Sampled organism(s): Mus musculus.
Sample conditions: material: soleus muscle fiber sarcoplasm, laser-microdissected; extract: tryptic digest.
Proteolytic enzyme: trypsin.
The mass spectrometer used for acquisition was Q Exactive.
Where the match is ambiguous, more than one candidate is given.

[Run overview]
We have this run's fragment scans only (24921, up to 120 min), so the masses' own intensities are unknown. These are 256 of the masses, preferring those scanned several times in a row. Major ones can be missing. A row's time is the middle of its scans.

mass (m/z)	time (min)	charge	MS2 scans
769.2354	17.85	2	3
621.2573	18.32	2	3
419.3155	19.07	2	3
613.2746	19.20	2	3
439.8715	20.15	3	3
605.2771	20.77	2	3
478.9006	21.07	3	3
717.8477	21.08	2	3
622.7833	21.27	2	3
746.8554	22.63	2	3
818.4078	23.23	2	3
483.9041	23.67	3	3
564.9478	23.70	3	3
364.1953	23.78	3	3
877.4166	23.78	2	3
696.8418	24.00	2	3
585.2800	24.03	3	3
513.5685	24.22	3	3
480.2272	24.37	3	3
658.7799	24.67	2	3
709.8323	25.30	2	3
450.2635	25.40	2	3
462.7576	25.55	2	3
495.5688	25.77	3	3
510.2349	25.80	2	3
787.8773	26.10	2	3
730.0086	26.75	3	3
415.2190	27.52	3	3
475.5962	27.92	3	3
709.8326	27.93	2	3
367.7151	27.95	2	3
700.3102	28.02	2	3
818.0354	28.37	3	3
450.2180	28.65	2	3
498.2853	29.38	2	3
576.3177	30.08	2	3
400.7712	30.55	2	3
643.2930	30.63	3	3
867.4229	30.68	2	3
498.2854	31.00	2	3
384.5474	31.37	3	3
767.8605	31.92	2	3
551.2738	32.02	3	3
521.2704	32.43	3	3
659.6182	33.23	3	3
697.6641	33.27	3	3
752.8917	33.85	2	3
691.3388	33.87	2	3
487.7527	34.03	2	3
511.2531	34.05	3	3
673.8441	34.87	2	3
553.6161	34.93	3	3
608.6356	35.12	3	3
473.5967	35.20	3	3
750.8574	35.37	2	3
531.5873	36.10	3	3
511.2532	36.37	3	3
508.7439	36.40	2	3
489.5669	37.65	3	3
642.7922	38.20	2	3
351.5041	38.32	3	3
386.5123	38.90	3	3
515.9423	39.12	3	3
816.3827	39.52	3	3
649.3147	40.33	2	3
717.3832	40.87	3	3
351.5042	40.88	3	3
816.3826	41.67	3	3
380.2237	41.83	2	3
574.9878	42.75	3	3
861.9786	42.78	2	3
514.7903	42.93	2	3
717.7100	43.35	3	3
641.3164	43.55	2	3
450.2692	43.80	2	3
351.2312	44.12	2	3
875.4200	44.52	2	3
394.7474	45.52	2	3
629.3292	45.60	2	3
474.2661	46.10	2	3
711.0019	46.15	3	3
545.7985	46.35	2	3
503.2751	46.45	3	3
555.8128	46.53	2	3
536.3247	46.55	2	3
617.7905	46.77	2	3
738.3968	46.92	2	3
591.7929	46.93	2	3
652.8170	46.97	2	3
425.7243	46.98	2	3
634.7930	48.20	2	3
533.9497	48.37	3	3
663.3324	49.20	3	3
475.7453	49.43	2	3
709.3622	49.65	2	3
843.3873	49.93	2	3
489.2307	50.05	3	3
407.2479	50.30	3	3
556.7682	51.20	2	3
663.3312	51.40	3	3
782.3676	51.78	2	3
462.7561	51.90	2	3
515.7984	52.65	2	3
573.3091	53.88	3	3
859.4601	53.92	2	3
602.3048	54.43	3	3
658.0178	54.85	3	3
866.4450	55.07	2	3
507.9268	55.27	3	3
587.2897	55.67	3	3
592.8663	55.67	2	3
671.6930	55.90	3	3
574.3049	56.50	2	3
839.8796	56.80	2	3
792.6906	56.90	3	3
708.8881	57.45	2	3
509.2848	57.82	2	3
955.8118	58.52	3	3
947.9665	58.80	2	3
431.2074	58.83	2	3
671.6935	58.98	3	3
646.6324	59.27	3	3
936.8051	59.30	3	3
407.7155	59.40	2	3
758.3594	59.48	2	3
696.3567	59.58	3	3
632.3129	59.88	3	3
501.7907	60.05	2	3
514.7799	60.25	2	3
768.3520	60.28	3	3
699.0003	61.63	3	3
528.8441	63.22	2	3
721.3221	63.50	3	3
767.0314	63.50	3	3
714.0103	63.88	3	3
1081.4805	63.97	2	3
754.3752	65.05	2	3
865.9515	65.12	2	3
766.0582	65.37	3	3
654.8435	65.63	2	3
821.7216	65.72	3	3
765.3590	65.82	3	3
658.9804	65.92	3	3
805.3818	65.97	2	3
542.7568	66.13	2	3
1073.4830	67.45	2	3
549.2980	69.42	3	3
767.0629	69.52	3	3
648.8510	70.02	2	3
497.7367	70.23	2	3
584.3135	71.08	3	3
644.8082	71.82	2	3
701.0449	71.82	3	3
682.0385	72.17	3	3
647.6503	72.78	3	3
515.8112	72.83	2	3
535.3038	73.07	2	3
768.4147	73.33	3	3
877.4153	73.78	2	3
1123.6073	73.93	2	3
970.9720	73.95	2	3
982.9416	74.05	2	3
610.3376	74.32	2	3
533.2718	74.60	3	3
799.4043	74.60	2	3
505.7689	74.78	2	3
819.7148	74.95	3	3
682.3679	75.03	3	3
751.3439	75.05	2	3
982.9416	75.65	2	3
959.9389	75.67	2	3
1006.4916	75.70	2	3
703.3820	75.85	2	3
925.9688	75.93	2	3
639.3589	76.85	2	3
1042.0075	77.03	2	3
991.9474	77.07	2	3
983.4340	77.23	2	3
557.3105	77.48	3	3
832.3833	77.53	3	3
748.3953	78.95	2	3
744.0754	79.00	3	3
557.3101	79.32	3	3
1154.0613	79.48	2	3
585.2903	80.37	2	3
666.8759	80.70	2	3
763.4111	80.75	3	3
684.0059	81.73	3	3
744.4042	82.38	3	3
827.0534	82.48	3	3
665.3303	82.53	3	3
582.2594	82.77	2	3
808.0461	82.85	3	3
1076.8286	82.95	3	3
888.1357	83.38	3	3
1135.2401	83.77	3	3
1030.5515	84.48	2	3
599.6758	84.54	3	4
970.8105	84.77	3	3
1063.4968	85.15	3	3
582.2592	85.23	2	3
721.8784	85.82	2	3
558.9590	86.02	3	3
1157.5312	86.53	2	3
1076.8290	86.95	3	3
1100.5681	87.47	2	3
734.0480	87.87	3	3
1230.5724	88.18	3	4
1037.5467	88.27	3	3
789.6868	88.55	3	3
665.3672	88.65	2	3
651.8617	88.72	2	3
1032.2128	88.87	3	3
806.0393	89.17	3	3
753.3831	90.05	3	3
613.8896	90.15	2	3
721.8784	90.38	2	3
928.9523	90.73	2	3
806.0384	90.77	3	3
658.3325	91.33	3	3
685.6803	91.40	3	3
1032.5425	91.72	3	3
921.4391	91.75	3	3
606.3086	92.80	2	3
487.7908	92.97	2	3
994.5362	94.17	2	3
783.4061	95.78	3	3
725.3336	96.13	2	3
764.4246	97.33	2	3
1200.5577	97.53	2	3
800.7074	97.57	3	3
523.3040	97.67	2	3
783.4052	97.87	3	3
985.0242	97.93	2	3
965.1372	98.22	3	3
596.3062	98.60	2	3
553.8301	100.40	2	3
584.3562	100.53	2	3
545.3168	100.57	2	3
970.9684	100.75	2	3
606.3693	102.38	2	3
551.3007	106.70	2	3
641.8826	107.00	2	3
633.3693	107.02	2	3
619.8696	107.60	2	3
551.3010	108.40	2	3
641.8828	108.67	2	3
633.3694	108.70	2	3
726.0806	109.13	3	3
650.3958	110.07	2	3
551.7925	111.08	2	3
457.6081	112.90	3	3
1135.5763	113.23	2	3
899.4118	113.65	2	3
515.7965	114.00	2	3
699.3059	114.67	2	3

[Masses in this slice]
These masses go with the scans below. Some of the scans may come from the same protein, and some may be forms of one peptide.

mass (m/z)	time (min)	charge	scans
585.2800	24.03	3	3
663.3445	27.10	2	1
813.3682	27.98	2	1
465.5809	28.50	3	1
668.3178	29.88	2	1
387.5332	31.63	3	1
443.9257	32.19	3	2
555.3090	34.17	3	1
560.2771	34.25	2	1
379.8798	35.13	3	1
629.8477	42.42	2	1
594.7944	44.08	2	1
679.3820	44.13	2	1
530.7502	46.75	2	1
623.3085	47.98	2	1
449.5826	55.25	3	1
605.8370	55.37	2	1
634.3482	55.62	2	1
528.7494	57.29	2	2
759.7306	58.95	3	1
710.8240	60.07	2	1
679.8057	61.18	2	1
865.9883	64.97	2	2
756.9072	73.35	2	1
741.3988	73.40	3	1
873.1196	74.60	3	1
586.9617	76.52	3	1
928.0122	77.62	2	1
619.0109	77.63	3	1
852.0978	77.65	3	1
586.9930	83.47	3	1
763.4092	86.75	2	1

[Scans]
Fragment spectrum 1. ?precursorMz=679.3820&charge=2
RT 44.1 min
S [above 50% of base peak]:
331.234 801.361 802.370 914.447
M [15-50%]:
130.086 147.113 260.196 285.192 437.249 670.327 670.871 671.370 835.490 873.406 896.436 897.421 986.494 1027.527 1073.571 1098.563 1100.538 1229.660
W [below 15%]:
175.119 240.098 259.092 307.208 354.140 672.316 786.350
Rank 1: KK[Formyl]EEEELIALK 0.90
From: Troponin T, fast skeletal muscle (Tnnt3, Q9QZ47) (or a close relative)
Matched peaks:
- 130.086: y1-NH3
- 147.113: y1
- 259.092: internal EE
- 260.196: y2
- 285.192: b2
- 331.234: y3
- 670.871: p-NH3 2+
- 671.370: p-NH3 2+ isotope
- 672.316: b5
- 801.361: b6
- 896.436: b7-H2O
- 897.421: b7-NH3
- 914.447: b7
- 1027.527: b8
- 1073.571: y9
- 1098.563: b9
- 1229.660: y10

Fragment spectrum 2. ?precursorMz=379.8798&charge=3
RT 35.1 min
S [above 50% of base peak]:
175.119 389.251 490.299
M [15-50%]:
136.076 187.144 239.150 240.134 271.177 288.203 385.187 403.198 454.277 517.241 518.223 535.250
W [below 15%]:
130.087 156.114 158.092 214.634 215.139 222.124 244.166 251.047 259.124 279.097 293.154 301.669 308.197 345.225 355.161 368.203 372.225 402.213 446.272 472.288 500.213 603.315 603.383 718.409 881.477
Rank 1: QKYDITTLR 0.99
From: Troponin T, fast skeletal muscle (Tnnt3, Q9QZ47)
Matched peaks:
- 136.076: imm(Y)
- 158.092: y1-NH3
- 175.119: y1
- 187.144: internal IT-CO
- 215.139: internal IT
- 239.150: b2-H2O
- 240.134: b2-NH3
- 259.124: b4-H2O 2+
- 271.177: y2-NH3
- 279.097: internal YD
- 288.203: y2
- 372.225: y3-NH3
- 389.251: y3
- 402.213: b3-H2O
- 403.198: b3-NH3
- 472.288: y4-H2O
- 490.299: y4
- 517.241: b4-H2O
- 518.223: b4-NH3
- 535.250: b4
- 603.383: y5
- 718.409: y6
- 881.477: y7

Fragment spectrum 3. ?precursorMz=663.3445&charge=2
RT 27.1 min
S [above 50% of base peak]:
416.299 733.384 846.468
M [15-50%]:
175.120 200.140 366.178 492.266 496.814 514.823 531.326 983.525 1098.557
Rank 1: NIDHLSDDKLR 0.99
From: Troponin T, fast skeletal muscle (Tnnt3, Q9QZ47)
Matched peaks:
- 175.120: y1
- 200.140: a2
- 366.178: internal IDH
- 416.299: y3
- 492.266: y8 2+
- 531.326: y4
- 733.384: y6
- 846.468: y7
- 983.525: y8
- 1098.557: y9

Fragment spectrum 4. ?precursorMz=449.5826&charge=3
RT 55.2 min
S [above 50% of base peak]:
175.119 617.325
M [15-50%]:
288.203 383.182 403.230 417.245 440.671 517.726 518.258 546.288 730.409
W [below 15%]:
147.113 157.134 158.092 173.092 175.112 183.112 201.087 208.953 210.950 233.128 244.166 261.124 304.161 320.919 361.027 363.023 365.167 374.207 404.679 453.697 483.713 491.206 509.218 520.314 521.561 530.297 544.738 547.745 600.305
Rank 1: DKPYILAEELR 0.99
From: Alpha-actinin-2 (Actn2, Q9JI91)
Matched peaks:
- 158.092: y1-NH3
- 173.092: internal AE-CO
- 175.119: y1
- 201.087: internal AE
- 233.128: internal PY-CO
- 261.124: internal PY
- 288.203: y2
- 374.207: internal PYI
- 417.245: y3
- 546.288: y4
- 600.305: b5-NH3
- 617.325: b5
- 730.409: b6

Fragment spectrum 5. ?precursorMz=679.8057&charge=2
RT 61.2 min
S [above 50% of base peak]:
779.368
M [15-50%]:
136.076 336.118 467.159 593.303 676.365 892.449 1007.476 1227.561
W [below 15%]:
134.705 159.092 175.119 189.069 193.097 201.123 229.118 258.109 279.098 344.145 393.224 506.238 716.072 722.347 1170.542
Rank 1: MGYDLGEAEFAR 0.99
From: Alpha-actinin-2 (Actn2, Q9JI91)
Matched peaks:
- 136.076: imm(Y)
- 175.119: y1
- 189.069: b2
- 201.123: internal DL-CO
- 229.118: internal DL
- 258.109: internal GEA
- 279.098: internal YD
- 336.118: internal GYD
- 393.224: y3
- 467.159: b4
- 593.303: y5
- 722.347: y6
- 779.368: y7
- 892.449: y8
- 1007.476: y9
- 1170.542: y10
- 1227.561: y11

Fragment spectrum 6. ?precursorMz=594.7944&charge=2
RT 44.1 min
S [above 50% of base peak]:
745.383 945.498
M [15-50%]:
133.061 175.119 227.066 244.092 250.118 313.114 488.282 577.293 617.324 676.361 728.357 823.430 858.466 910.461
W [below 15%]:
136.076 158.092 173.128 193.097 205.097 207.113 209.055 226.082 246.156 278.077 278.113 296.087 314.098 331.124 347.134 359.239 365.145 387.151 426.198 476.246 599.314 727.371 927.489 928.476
Rank 1: DQSLQEELAR 0.99
From: Alpha-actinin-2 (Actn2, Q9JI91)
Matched peaks:
- 158.092: y1-NH3
- 175.119: y1
- 226.082: b2-H2O
- 227.066: b2-NH3
- 244.092: b2
- 246.156: y2
- 313.114: b3-H2O
- 314.098: b3-NH3
- 331.124: b3
- 359.239: y3
- 387.151: internal QEE
- 426.198: b4-H2O
- 488.282: y4
- 599.314: y5-H2O
- 617.324: y5
- 727.371: y6-H2O
- 728.357: y6-NH3
- 745.383: y6
- 858.466: y7
- 927.489: y8-H2O
- 928.476: y8-NH3
- 945.498: y8

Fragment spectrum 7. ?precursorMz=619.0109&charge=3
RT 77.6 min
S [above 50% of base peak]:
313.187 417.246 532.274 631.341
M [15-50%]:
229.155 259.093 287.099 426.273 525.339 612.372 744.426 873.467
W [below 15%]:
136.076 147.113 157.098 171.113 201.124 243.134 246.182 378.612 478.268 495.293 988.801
Rank 1: GVK[Formyl]LVSIGAEEIVDGNVK 0.75; else [Formyl]-GVKLVSIGAEEIVDGNVK 0.15
From: Alpha-actinin-2 (Actn2, Q9JI91) (or a close relative)
Matched peaks (best match):
- 147.113: y1
- 157.098: b2
- 171.113: internal IG
- 201.124: internal SI
- 229.155: y2-NH3
- 243.134: internal EI
- 246.182: y2
- 259.093: internal EE
- 287.099: internal DGN
- 313.187: b3
- 417.246: y4
- 426.273: b4
- 525.339: b5
- 532.274: y5
- 612.372: b6
- 631.341: y6
- 744.426: y7
- 873.467: y8

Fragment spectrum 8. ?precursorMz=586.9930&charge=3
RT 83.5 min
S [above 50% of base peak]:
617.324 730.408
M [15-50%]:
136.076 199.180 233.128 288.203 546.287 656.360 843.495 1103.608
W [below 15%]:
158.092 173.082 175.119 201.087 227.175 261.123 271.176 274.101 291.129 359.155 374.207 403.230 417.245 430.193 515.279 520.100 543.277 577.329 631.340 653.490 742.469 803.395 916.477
Relative to scan 4, the neutral mass is about 412.23 Da heavier. Recurring here: scan 4's y1, y2, y3 and y4.
Rank 1: ILASDK[Formyl]PYILAEELR 0.90
From: Alpha-actinin-2 (Actn2, Q9JI91)
Matched peaks:
- 136.076: imm(Y)
- 158.092: y1-NH3
- 175.119: y1
- 199.180: a2
- 201.087: internal AE
- 227.175: b2
- 233.128: internal PY-CO
- 261.123: internal PY
- 271.176: y2-NH3
- 274.101: internal ASD
- 288.203: y2
- 359.155: internal SDK[Formyl]
- 374.207: internal PYI
- 417.245: y3
- 430.193: internal ASDK[Formyl]
- 515.279: b9 2+
- 546.287: y4
- 617.324: y5
- 656.360: b6
- 730.408: y6
- 843.495: y7
- 916.477: b8
- 1103.608: y9

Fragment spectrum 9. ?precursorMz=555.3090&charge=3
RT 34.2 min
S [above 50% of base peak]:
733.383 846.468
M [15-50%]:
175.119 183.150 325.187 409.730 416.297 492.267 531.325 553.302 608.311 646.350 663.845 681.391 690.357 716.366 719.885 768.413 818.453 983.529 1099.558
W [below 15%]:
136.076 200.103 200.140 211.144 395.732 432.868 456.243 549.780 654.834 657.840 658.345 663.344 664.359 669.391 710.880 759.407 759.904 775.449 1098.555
Relative to scan 3, the neutral mass is about 338.23 Da heavier. Shared peaks include scan 3's y1, y3, y4, y6, y7, y8, y8 2+ and y9.
Rank 1: KPLNIDHLSDDKLR 0.99
From: Troponin T, fast skeletal muscle (Tnnt3, Q9QZ47)
Matched peaks:
- 175.119: y1
- 183.150: internal PL-CO
- 200.140: y3-NH3 2+
- 211.144: internal PL
- 325.187: internal PLN
- 409.730: b7 2+
- 416.297: y3
- 456.243: internal LNID
- 492.267: y8 2+
- 531.325: y4
- 549.780: y9 2+
- 553.302: internal PLNID
- 646.350: y5
- 654.834: y11-NH3 2+
- 663.344: y11 2+
- 681.391: b6
- 690.357: internal PLNIDH
- 710.880: y12-H2O 2+
- 719.885: y12 2+
- 733.383: y6
- 759.407: y13-H2O 2+
- 759.904: y13-NH3 2+
- 768.413: y13 2+
- 818.453: b7
- 846.468: y7
- 983.529: y8
- 1098.555: y9

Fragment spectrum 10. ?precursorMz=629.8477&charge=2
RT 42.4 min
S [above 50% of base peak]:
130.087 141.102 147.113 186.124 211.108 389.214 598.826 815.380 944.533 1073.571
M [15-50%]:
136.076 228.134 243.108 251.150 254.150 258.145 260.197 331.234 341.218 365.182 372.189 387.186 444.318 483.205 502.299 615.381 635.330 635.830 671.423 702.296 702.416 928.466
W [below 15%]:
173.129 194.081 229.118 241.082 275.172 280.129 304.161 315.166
Against scan 1, the neutral mass is about 99.07 Da lighter. The peaks in common include scan 1's y1, y2, y3 and y9. Shifted by that mass: scan 1's b2 to 186.124 (b1 here), b6 to 702.296 (b5 here), b7 to 815.380 (b6 here), b8 to 928.466 (b7 here).
Rank 1: [Carbamidomethyl]-KEEEELIALK 0.55; else K[Carbamidomethyl]EEEELIALK 0.30
From: Troponin T, fast skeletal muscle (Tnnt3, Q9QZ47) (or a close relative)
Matched peaks (best match):
- 130.087: y1-NH3
- 147.113: y1
- 186.124: b1
- 260.197: y2
- 315.166: b2
- 331.234: y3
- 444.318: y4
- 702.296: b5
- 815.380: b6
- 928.466: b7
- 944.533: y8
- 1073.571: y9

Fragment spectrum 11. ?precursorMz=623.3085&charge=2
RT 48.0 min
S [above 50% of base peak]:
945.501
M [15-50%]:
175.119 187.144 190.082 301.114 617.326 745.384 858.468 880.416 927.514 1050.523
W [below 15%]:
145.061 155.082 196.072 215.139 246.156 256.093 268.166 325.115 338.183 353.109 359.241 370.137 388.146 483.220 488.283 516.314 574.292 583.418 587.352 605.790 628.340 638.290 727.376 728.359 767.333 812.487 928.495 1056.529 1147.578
Relative to scan 6, the neutral mass is about 57.03 Da heavier. Recurring here: scan 6's y1, y2, y3, y4, y5, y6, y7 and y8. Shifted by that mass: scan 6's b2 to 301.114, b3 to 388.146.
Rank 1: [Carbamidomethyl]-DQSLQEELAR 0.70
From: Alpha-actinin-2 (Actn2, Q9JI91), if the peptide is right
Matched peaks:
- 145.061: a1
- 175.119: y1
- 246.156: y2
- 301.114: b2
- 359.241: y3
- 370.137: b3-H2O
- 388.146: b3
- 483.220: b4-H2O
- 488.283: y4
- 617.326: y5
- 727.376: y6-H2O
- 728.359: y6-NH3
- 745.384: y6
- 858.468: y7
- 945.501: y8
- 1056.529: y9-NH3

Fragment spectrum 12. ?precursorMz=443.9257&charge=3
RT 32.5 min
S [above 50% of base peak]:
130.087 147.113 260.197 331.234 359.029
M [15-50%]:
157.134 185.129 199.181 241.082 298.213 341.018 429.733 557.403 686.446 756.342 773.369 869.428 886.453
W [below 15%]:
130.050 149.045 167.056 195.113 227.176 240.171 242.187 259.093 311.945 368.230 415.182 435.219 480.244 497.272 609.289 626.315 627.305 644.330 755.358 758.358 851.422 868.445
Compared with scan 1, the neutral mass is about 27.99 Da lighter. Recurring here: that scan's y1, y2 and y3. Shifted by that mass: scan 1's b5 to 644.330, b6 to 773.369, b7 to 886.453.
Rank 1: KKEEEELIALK 0.99
From: Troponin T, fast skeletal muscle (Tnnt3, Q9QZ47) (or a close relative)
Matched peaks:
- 130.087: y1-NH3
- 147.113: y1
- 157.134: internal IA-CO
- 185.129: internal IA
- 199.181: internal LI-CO
- 227.176: internal LI
- 240.171: b2-NH3
- 241.082: internal EE-H2O
- 242.187: y2-H2O
- 259.093: internal EE
- 260.197: y2
- 298.213: internal LIA
- 331.234: y3
- 368.230: b3-H2O
- 435.219: b7-NH3 2+
- 497.272: b4-H2O
- 557.403: y5
- 626.315: b5-H2O
- 627.305: b5-NH3
- 644.330: b5
- 686.446: y6
- 755.358: b6-H2O
- 756.342: b6-NH3
- 773.369: b6
- 868.445: b7-H2O
- 869.428: b7-NH3
- 886.453: b7

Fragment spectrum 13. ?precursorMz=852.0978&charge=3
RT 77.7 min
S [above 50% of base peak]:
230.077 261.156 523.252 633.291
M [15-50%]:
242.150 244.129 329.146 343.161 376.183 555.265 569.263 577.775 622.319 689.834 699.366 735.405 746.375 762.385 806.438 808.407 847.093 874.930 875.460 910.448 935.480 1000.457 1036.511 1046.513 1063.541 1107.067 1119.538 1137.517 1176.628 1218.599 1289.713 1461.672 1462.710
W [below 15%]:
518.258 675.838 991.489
Rank 1: NN[Deamidated]IDKLEGDHQLIQEALVFDNK 0.60; else N[Deamidated]NIDKLEGDHQLIQEALVFDNK 0.40
From: Alpha-actinin-2 (Actn2, Q9JI91)
Matched peaks (best match):
- 230.077: b2
- 242.150: internal QL
- 244.129: y2-NH3
- 261.156: y2
- 329.146: internal QEA
- 343.161: b3
- 376.183: y3
- 523.252: y4
- 569.263: b10 2+
- 622.319: y5
- 633.291: b11 2+
- 689.834: b12 2+
- 699.366: b6
- 735.405: y6
- 746.375: b13 2+
- 806.438: y7
- 874.930: b15 2+
- 910.448: b16 2+
- 935.480: y8
- 1000.457: b9
- 1046.513: y9-NH3
- 1063.541: y9
- 1137.517: b10
- 1176.628: y10
- 1289.713: y11

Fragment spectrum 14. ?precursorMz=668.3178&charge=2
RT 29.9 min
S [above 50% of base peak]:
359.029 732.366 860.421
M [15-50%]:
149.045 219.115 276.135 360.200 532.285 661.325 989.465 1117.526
Rank 1: FAGAEQAETAANR 0.99
From: Alpha-actinin-2 (Actn2, Q9JI91) (or a close relative)
Matched peaks:
- 219.115: b2
- 276.135: b3
- 360.200: y3
- 532.285: y5
- 661.325: y6
- 732.366: y7
- 860.421: y8
- 989.465: y9
- 1117.526: y11

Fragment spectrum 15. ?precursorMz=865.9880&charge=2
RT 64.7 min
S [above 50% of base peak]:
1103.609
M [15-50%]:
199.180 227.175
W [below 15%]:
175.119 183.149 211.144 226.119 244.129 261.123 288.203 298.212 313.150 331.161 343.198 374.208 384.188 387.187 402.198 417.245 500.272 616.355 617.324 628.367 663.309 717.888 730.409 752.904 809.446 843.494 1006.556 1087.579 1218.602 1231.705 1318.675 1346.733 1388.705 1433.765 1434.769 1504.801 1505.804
Relative to scan 8, this peptide measures about 28.00 Da lighter. Recurring here: that scan's b2, y1, y2, y3, y5, y6, y7 and y9. Moved by the same mass: that scan's b6 to 628.367.
Rank 1: ILASDKPYILAEELR 0.99
From: Alpha-actinin-2 (Actn2, Q9JI91)
Matched peaks:
- 175.119: y1
- 199.180: a2
- 227.175: b2
- 244.129: internal DK
- 261.123: internal PY
- 288.203: y2
- 298.212: b3
- 313.150: internal SDK-H2O
- 331.161: internal SDK
- 374.208: internal PYI
- 387.187: internal LASD
- 402.198: internal ASDK
- 417.245: y3
- 500.272: b5
- 616.355: y10 2+
- 617.324: y5
- 628.367: b6
- 730.409: y6
- 752.904: y13 2+
- 809.446: y14 2+
- 843.494: y7
- 1006.556: y8
- 1103.609: y9
- 1231.705: y10
- 1346.733: y11
- 1433.765: y12
- 1434.769: y12 isotope
- 1504.801: y13
- 1505.804: y13 isotope

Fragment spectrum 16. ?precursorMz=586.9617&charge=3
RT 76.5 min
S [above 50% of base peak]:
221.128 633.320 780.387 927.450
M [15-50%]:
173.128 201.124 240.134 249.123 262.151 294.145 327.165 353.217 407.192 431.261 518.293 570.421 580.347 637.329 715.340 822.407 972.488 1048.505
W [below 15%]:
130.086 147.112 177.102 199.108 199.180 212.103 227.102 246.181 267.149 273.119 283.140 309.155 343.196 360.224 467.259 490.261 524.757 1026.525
Rank 1: TFASPTQVFFDSANVK 0.99
From: ATP synthase F(1) complex subunit delta, mitochondrial (Atp5f1d, Q9D3D9)
Matched peaks:
- 130.086: y1-NH3
- 147.112: y1
- 199.108: internal PT
- 221.128: a2
- 246.181: y2
- 249.123: b2
- 273.119: internal SAN
- 309.155: internal PTQ-H2O
- 327.165: internal PTQ
- 343.196: y3-NH3
- 360.224: y3
- 407.192: b4
- 431.261: y4
- 518.293: y5
- 633.320: y6
- 715.340: b7-H2O
- 780.387: y7
- 927.450: y8
- 1026.525: y9

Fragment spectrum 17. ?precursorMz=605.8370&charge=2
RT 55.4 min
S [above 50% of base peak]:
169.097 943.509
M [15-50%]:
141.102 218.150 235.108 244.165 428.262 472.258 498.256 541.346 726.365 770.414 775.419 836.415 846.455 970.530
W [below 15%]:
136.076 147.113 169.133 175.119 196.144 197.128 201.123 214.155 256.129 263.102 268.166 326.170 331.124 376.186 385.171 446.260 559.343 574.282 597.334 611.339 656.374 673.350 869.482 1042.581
Rank 1: APVPASELLDAK 0.99
From: Plectin (Plec, Q9QXS1)
Matched peaks:
- 141.102: a2
- 147.113: y1
- 169.097: b2
- 169.133: internal PV-CO
- 197.128: internal PV
- 201.123: y2-NH3
- 218.150: y2
- 256.129: internal PAS
- 268.166: b3
- 385.171: internal PASE
- 446.260: y4
- 472.258: y9 2+
- 498.256: internal PASEL
- 559.343: y5
- 611.339: internal PASELL
- 775.419: y7
- 846.455: y8
- 943.509: y9
- 1042.581: y10
Probably co-isolated: DFIYVSQDPK/2 at m/z 606.30, with y2 244.165, b2 263.102, b3 376.186, y5 574.282, y6 673.350, y7 836.415

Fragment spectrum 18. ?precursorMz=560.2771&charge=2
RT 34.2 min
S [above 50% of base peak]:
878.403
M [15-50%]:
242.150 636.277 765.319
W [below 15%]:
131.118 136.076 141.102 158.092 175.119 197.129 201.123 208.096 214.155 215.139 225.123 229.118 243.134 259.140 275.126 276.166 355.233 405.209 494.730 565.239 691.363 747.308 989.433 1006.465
Rank 1: LQLEAC[Carbamidomethyl]ETR 0.99
From: Plectin (Plec, Q9QXS1)
Matched peaks:
- 158.092: y1-NH3
- 175.119: y1
- 214.155: a2
- 215.139: internal LE-CO
- 225.123: b2-NH3
- 242.150: b2
- 243.134: internal LE
- 259.140: y2-NH3
- 276.166: y2
- 355.233: b3
- 405.209: y3
- 494.730: y8-H2O 2+
- 565.239: y4
- 636.277: y5
- 747.308: y6-H2O
- 765.319: y6
- 878.403: y7
- 989.433: y8-NH3
- 1006.465: y8

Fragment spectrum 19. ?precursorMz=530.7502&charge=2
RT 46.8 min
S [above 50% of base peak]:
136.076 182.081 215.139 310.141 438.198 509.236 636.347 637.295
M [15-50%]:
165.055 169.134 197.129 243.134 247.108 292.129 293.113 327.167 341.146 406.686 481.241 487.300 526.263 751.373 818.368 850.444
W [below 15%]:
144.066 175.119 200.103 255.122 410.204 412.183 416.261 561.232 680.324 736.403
Rank 1: ELPPDQAQY 0.99
From: Alpha-actinin-2 (Actn2, Q9JI91)
Matched peaks:
- 136.076: imm(Y)
- 182.081: y1
- 200.103: internal QA
- 215.139: a2
- 243.134: b2
- 292.129: y2-H2O
- 293.113: y2-NH3
- 310.141: y2
- 341.146: internal PDQ
- 412.183: internal PDQA
- 438.198: internal PPDQ
- 509.236: y4
- 637.295: internal PPDQAQ
- 680.324: b6
- 818.368: y7

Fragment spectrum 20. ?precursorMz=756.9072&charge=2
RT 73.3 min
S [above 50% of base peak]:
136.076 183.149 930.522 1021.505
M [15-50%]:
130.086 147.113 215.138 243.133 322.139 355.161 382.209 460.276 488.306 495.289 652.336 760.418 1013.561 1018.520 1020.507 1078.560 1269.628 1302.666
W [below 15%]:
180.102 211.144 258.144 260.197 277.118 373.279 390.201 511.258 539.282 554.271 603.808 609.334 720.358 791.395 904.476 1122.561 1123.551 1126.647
Rank 1: PIGNINLAMEIAEK 0.99
From: Alpha-actinin-2 (Actn2, Q9JI91)
Matched peaks:
- 130.086: y1-NH3
- 147.113: y1
- 183.149: a2
- 211.144: b2
- 258.144: y2-H2O
- 382.209: b4
- 460.276: y4
- 495.289: b5
- 609.334: b6
- 720.358: y6
- 791.395: y7
- 904.476: y8
- 1018.520: y9
- 1302.666: y12

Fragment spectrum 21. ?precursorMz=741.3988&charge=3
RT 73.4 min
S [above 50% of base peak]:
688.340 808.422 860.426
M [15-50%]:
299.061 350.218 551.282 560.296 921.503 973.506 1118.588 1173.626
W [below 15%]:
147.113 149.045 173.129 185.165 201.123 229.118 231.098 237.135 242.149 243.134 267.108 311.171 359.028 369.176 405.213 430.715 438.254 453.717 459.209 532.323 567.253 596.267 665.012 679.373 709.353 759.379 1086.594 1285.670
Rank 1: IVHSIEEIQSLITAHEQFK 0.99
From: Alpha-actinin-2 (Actn2, Q9JI91)
Matched peaks:
- 147.113: y1
- 173.129: internal SI-CO
- 185.165: a2
- 201.123: internal SI
- 237.135: internal VH
- 242.149: internal IQ
- 243.134: internal IE
- 267.108: internal HE
- 350.218: b3
- 405.213: y3-NH3
- 430.715: y7 2+
- 459.209: internal SIEE
- 532.323: b5-H2O
- 551.282: y4
- 679.373: b6
- 688.340: y5
- 759.379: y6
- 808.422: b7
- 860.426: y7
- 921.503: b8
- 973.506: y8
- 1086.594: y9
- 1118.588: b10-H2O
- 1173.626: y10

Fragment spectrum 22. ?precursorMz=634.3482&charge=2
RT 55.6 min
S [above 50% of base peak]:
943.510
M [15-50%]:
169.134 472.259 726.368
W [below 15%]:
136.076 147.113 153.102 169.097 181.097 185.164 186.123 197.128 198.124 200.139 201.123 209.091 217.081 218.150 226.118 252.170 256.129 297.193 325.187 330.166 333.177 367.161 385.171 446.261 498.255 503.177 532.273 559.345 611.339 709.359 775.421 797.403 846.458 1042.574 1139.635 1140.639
Against scan 17, the neutral mass is about 57.02 Da heavier. The peaks in common include that scan's y2, y4, y5, y7, y8, y9, y9 2+ and y10. Shifted by that mass: scan 17's b2 to 226.118, b3 to 325.187.
Rank 1: [Carbamidomethyl]-APVPASELLDAK 0.85
From: Plectin (Plec, Q9QXS1)
Matched peaks:
- 147.113: y1
- 169.097: internal PA
- 169.134: internal PV-CO
- 197.128: internal PV
- 198.124: a2
- 200.139: y2-H2O
- 201.123: y2-NH3
- 217.081: internal SE
- 218.150: y2
- 226.118: b2
- 256.129: internal PAS
- 297.193: a3
- 325.187: b3
- 330.166: internal SEL
- 333.177: y3
- 385.171: internal PASE
- 446.261: y4
- 472.259: y9 2+
- 498.255: internal PASEL
- 559.345: y5
- 611.339: internal PASELL
- 775.421: y7
- 846.458: y8
- 943.510: y9
- 1042.574: y10
- 1139.635: y11
- 1140.639: y11 isotope

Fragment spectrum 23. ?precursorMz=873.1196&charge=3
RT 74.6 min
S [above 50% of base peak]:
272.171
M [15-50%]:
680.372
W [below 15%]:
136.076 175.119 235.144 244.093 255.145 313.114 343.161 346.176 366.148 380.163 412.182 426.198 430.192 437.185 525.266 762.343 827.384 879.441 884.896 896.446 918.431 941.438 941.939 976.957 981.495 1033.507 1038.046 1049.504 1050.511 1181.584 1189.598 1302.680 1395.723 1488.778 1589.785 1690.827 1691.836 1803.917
Rank 1: VDQSILTGESVSVIK[Formyl]HTDPVPDPR 0.90
From: Sarcoplasmic/endoplasmic reticulum calcium ATPase 1 (Atp2a1, Q8R429) (or a close relative)
Matched peaks:
- 175.119: y1
- 244.093: internal DQ
- 255.145: y2-NH3
- 272.171: y2
- 343.161: b3
- 412.182: b4-H2O
- 430.192: b4
- 525.266: b5-H2O
- 680.372: y6
- 896.446: y8
- 981.495: y18 2+
- 1033.507: y9
- 1038.046: y19 2+
- 1189.598: y10
- 1302.680: y11
- 1488.778: y13
- 1803.917: y16

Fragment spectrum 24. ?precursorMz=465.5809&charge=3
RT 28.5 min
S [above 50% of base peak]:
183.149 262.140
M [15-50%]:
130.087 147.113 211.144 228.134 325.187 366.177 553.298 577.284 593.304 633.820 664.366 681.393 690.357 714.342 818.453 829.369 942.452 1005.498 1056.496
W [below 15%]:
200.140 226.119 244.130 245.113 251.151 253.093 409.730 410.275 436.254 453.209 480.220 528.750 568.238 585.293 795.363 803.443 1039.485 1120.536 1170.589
Relative to scan 9, the neutral mass is about 269.18 Da lighter. Recurring here: that scan's b6, b7 and b7 2+. Shifted by that mass: that scan's y3 to 147.113 (y1 here), y4 to 262.140 (y2 here), y7 to 577.284 (y5 here), y8 to 714.342 (y6 here), y9 to 829.369 (y7 here).
Rank 1: KPLNIDHLSDDK 0.99
From: Troponin T, fast skeletal muscle (Tnnt3, Q9QZ47)
Matched peaks:
- 130.087: y1-NH3
- 147.113: y1
- 183.149: internal PL-CO
- 200.140: internal LN-CO
- 211.144: internal PL
- 228.134: internal LN
- 244.130: y2-H2O
- 245.113: y2-NH3
- 251.151: internal HL
- 253.093: internal DH
- 262.140: y2
- 325.187: internal PLN
- 366.177: internal IDH
- 409.730: b7 2+
- 436.254: b4-NH3
- 453.209: internal DHLS
- 480.220: internal NIDH
- 528.750: y9 2+
- 553.298: internal PLNID
- 577.284: y5
- 585.293: y10 2+
- 633.820: y11 2+
- 664.366: b6-NH3
- 681.393: b6
- 690.357: internal PLNIDH
- 714.342: y6
- 818.453: b7
- 829.369: y7
- 942.452: y8
- 1056.496: y9

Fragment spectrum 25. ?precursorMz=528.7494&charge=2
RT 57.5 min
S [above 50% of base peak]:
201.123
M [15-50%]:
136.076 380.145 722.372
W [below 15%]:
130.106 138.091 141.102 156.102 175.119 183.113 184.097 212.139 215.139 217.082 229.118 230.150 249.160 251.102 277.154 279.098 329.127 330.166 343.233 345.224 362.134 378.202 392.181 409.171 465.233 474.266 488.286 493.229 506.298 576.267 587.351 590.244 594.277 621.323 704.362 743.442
Rank 1: unknown

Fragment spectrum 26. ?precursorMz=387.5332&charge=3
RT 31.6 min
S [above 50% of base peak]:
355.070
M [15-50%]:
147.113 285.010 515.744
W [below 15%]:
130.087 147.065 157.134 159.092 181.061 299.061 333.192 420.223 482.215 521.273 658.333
Rank 1: IQNFHTSWK 0.99
From: Alpha-actinin-2 (Actn2, Q9JI91)
Matched peaks:
- 130.087: y1-NH3
- 147.113: y1
- 159.092: imm(W)
- 333.192: y2
- 420.223: y3
- 515.744: y8-NH3 2+
- 521.273: y4
- 658.333: y5

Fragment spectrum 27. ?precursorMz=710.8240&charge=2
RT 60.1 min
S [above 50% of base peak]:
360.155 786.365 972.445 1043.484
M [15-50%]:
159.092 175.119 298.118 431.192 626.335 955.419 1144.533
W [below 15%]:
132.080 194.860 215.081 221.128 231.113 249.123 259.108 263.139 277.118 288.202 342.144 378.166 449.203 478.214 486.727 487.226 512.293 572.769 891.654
Rank 1: [Formyl]-TFTAWC[Carbamidomethyl]NSHLR 0.90
From: Alpha-actinin-2 (Actn2, Q9JI91) (or a close relative)
Matched peaks:
- 159.092: imm(W)
- 175.119: y1
- 249.123: a2
- 259.108: b2-H2O
- 277.118: b2
- 288.202: y2
- 360.155: b3-H2O
- 378.166: b3
- 431.192: b4-H2O
- 449.203: b4
- 478.214: y7-NH3 2+
- 486.727: y7 2+
- 487.226: y7 2+ isotope
- 512.293: y4
- 572.769: y9 2+
- 626.335: y5
- 786.365: y6
- 955.419: y7-NH3
- 972.445: y7
- 1043.484: y8
- 1144.533: y9

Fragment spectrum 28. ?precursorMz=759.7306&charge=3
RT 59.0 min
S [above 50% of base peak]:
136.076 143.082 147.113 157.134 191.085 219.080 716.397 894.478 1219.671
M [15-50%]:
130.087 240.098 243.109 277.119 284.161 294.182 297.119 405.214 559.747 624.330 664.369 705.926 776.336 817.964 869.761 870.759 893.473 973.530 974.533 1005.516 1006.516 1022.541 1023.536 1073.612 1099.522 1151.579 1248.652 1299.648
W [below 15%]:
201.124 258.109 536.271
Rank 1: no reliable match

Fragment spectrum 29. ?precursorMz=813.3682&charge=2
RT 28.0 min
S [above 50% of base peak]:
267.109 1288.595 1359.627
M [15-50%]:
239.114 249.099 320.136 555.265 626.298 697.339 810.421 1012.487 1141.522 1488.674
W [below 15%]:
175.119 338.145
Rank 1: HEAFESDLAAHQDR 0.99
From: Alpha-actinin-2 (Actn2, Q9JI91) (or a close relative)
Matched peaks:
- 175.119: y1
- 239.114: a2
- 249.099: b2-H2O
- 267.109: b2
- 320.136: b3-H2O
- 338.145: b3
- 555.265: y4
- 626.298: y5
- 697.339: y6
- 810.421: y7
- 1012.487: y9
- 1141.522: y10
- 1288.595: y11
- 1359.627: y12
- 1488.674: y13

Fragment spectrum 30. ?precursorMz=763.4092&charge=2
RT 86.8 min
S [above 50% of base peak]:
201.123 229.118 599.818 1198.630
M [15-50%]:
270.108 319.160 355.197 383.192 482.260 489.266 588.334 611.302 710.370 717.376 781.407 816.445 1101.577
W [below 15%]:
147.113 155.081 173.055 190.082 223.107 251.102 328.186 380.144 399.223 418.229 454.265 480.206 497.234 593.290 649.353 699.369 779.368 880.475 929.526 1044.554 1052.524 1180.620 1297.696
Rank 1: DIVPGDIVEVAVGDK 0.99
From: Sarcoplasmic/endoplasmic reticulum calcium ATPase 1 (Atp2a1, Q8R429) (or a close relative)
Matched peaks:
- 147.113: y1
- 155.081: internal PG
- 173.055: internal GD
- 201.123: a2
- 229.118: b2
- 270.108: internal PGD
- 319.160: y3
- 328.186: b3
- 383.192: internal PGDI
- 399.223: internal VEVA
- 418.229: y4
- 454.265: a5
- 482.260: b5
- 489.266: y5
- 588.334: y6
- 599.818: y12 2+
- 611.302: internal PGDIVE
- 649.353: y13 2+
- 699.369: y7-H2O
- 710.370: b7
- 717.376: y7
- 816.445: y8
- 929.526: y9
- 1044.554: y10
- 1101.577: y11
- 1180.620: y12-H2O
- 1198.630: y12
- 1297.696: y13

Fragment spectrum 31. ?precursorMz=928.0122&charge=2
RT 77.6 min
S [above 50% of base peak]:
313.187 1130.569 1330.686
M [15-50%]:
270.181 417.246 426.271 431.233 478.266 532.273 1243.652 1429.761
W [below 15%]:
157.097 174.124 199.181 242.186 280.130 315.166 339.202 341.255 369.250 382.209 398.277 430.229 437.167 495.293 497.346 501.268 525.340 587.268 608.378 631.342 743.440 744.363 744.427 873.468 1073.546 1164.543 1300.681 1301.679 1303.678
Rank 1: GVK[Formyl]LVSIGAEEIVDGNVK 0.90
From: Alpha-actinin-2 (Actn2, Q9JI91) (or a close relative)
Matched peaks:
- 157.097: b2
- 242.186: internal K[Formyl]L-CO
- 270.181: internal K[Formyl]L
- 313.187: b3
- 369.250: internal VK[Formyl]L
- 398.277: a4
- 417.246: y4
- 426.271: b4
- 497.346: a5
- 525.340: b5
- 532.273: y5
- 631.342: y6
- 744.427: y7
- 873.468: y8
- 1073.546: y10
- 1130.569: y11
- 1243.652: y12
- 1330.686: y13
- 1429.761: y14

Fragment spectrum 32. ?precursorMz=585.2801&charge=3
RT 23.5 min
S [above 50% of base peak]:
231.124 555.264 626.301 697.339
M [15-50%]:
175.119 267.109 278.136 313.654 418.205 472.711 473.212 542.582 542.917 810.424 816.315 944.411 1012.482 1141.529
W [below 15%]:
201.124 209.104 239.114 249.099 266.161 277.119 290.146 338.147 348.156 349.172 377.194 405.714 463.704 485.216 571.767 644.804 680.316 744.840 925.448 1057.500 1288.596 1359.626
Against scan 29, the neutral mass is about 128.10 Da heavier. Recurring here: scan 29's y4, y5, y6, y7, y9, y10, y11 and y12.
Rank 1: KHEAFESDLAAHQDR 0.99
From: Alpha-actinin-2 (Actn2, Q9JI91) (or a close relative)
Matched peaks:
- 175.119: y1
- 209.104: internal AH
- 239.114: internal HE-CO
- 249.099: internal HE-H2O
- 266.161: b2
- 267.109: internal HE
- 277.119: internal FE
- 278.136: y4 2+
- 290.146: y2
- 313.654: y5 2+
- 338.147: internal HEA
- 348.156: internal EAF
- 349.172: y6 2+
- 377.194: b3-H2O
- 405.714: y7 2+
- 418.205: y3
- 463.704: b8-H2O 2+
- 472.711: b8 2+
- 473.212: b8 2+ isotope
- 485.216: internal HEAF
- 542.582: y14 3+
- 542.917: y14 3+ isotope
- 555.264: y4
- 626.301: y5
- 644.804: y11 2+
- 680.316: y12 2+
- 697.339: y6
- 744.840: y13 2+
- 810.424: y7
- 925.448: y8
- 944.411: b8
- 1012.482: y9
- 1057.500: b9
- 1141.529: y10
- 1288.596: y11
- 1359.626: y12

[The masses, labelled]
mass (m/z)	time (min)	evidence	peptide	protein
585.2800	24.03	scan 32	KHEAFESDLAAHQDR	Actn2 (or a close relative)
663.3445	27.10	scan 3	NIDHLSDDKLR	Tnnt3
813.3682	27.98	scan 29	HEAFESDLAAHQDR	Actn2 (or a close relative)
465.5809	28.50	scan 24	KPLNIDHLSDDK	Tnnt3
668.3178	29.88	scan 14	FAGAEQAETAANR	Actn2 (or a close relative)
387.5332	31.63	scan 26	IQNFHTSWK	Actn2
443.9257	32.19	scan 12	KKEEEELIALK	Tnnt3 (or a close relative)
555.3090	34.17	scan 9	KPLNIDHLSDDKLR	Tnnt3
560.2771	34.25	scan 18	LQLEAC[Carbamidomethyl]ETR	Plec
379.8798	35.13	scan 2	QKYDITTLR	Tnnt3
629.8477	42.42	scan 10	[Carbamidomethyl]-KEEEELIALK (site uncertain)	Tnnt3 (or a close relative)
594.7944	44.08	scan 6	DQSLQEELAR	Actn2
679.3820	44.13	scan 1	KK[Formyl]EEEELIALK	Tnnt3 (or a close relative)
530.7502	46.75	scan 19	ELPPDQAQY	Actn2
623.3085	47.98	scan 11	[Carbamidomethyl]-DQSLQEELAR (uncertain)	Actn2, if the peptide is right
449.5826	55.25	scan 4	DKPYILAEELR	Actn2
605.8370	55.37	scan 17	APVPASELLDAK	Plec
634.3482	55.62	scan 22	[Carbamidomethyl]-APVPASELLDAK	Plec
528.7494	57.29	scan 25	not assigned	-
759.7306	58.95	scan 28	not assigned	-
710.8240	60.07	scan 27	[Formyl]-TFTAWC[Carbamidomethyl]NSHLR	Actn2 (or a close relative)
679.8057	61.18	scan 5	MGYDLGEAEFAR	Actn2
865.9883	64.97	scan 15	ILASDKPYILAEELR	Actn2
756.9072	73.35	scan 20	PIGNINLAMEIAEK	Actn2
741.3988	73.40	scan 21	IVHSIEEIQSLITAHEQFK	Actn2
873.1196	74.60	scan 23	VDQSILTGESVSVIK[Formyl]HTDPVPDPR	Atp2a1 (or a close relative)
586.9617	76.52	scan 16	TFASPTQVFFDSANVK	Atp5f1d
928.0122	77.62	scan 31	GVK[Formyl]LVSIGAEEIVDGNVK	Actn2 (or a close relative)
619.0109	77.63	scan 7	GVK[Formyl]LVSIGAEEIVDGNVK (site uncertain)	Actn2 (or a close relative)
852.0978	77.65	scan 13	NN[Deamidated]IDKLEGDHQLIQEALVFDNK (site uncertain)	Actn2
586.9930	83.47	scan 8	ILASDK[Formyl]PYILAEELR	Actn2
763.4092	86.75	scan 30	DIVPGDIVEVAVGDK	Atp2a1 (or a close relative)

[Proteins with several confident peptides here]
- Scans 1, 2, 3, 9, 10, 12 and 24: 6 peptides of Troponin T, fast skeletal muscle (Tnnt3, Q9QZ47). These scans cover residues 97-107, 198-211 and 238-246 of its 272 residues. 2 of the peptides could also come from a close relative.
- Scans 4, 5, 6, 7, 8, 13, 14, 15, 19, 20, 21, 26, 27, 29, 31 and 32: 14 peptides of Alpha-actinin-2 (Actn2, Q9JI91). These scans cover residues 43-53, 111-128, 173-181, 208-221, 256-268, 443-457, 544-562, 622-631, 690-711, 785-796, 837-851 and 853-861 of its 894 residues. 5 of the peptides could also come from a close relative. Scan 11 may belong here too.
- Scans 17, 18 and 22: 2 peptides of Plectin (Plec, Q9QXS1). These scans cover residues 1139-1147 and 3454-3465 of its 4691 residues.
- Scans 23 and 30: 2 peptides of Sarcoplasmic/endoplasmic reticulum calcium ATPase 1 (Atp2a1, Q8R429). These scans cover residues 144-158 and 175-198 of its 994 residues. Each could also come from a close relative.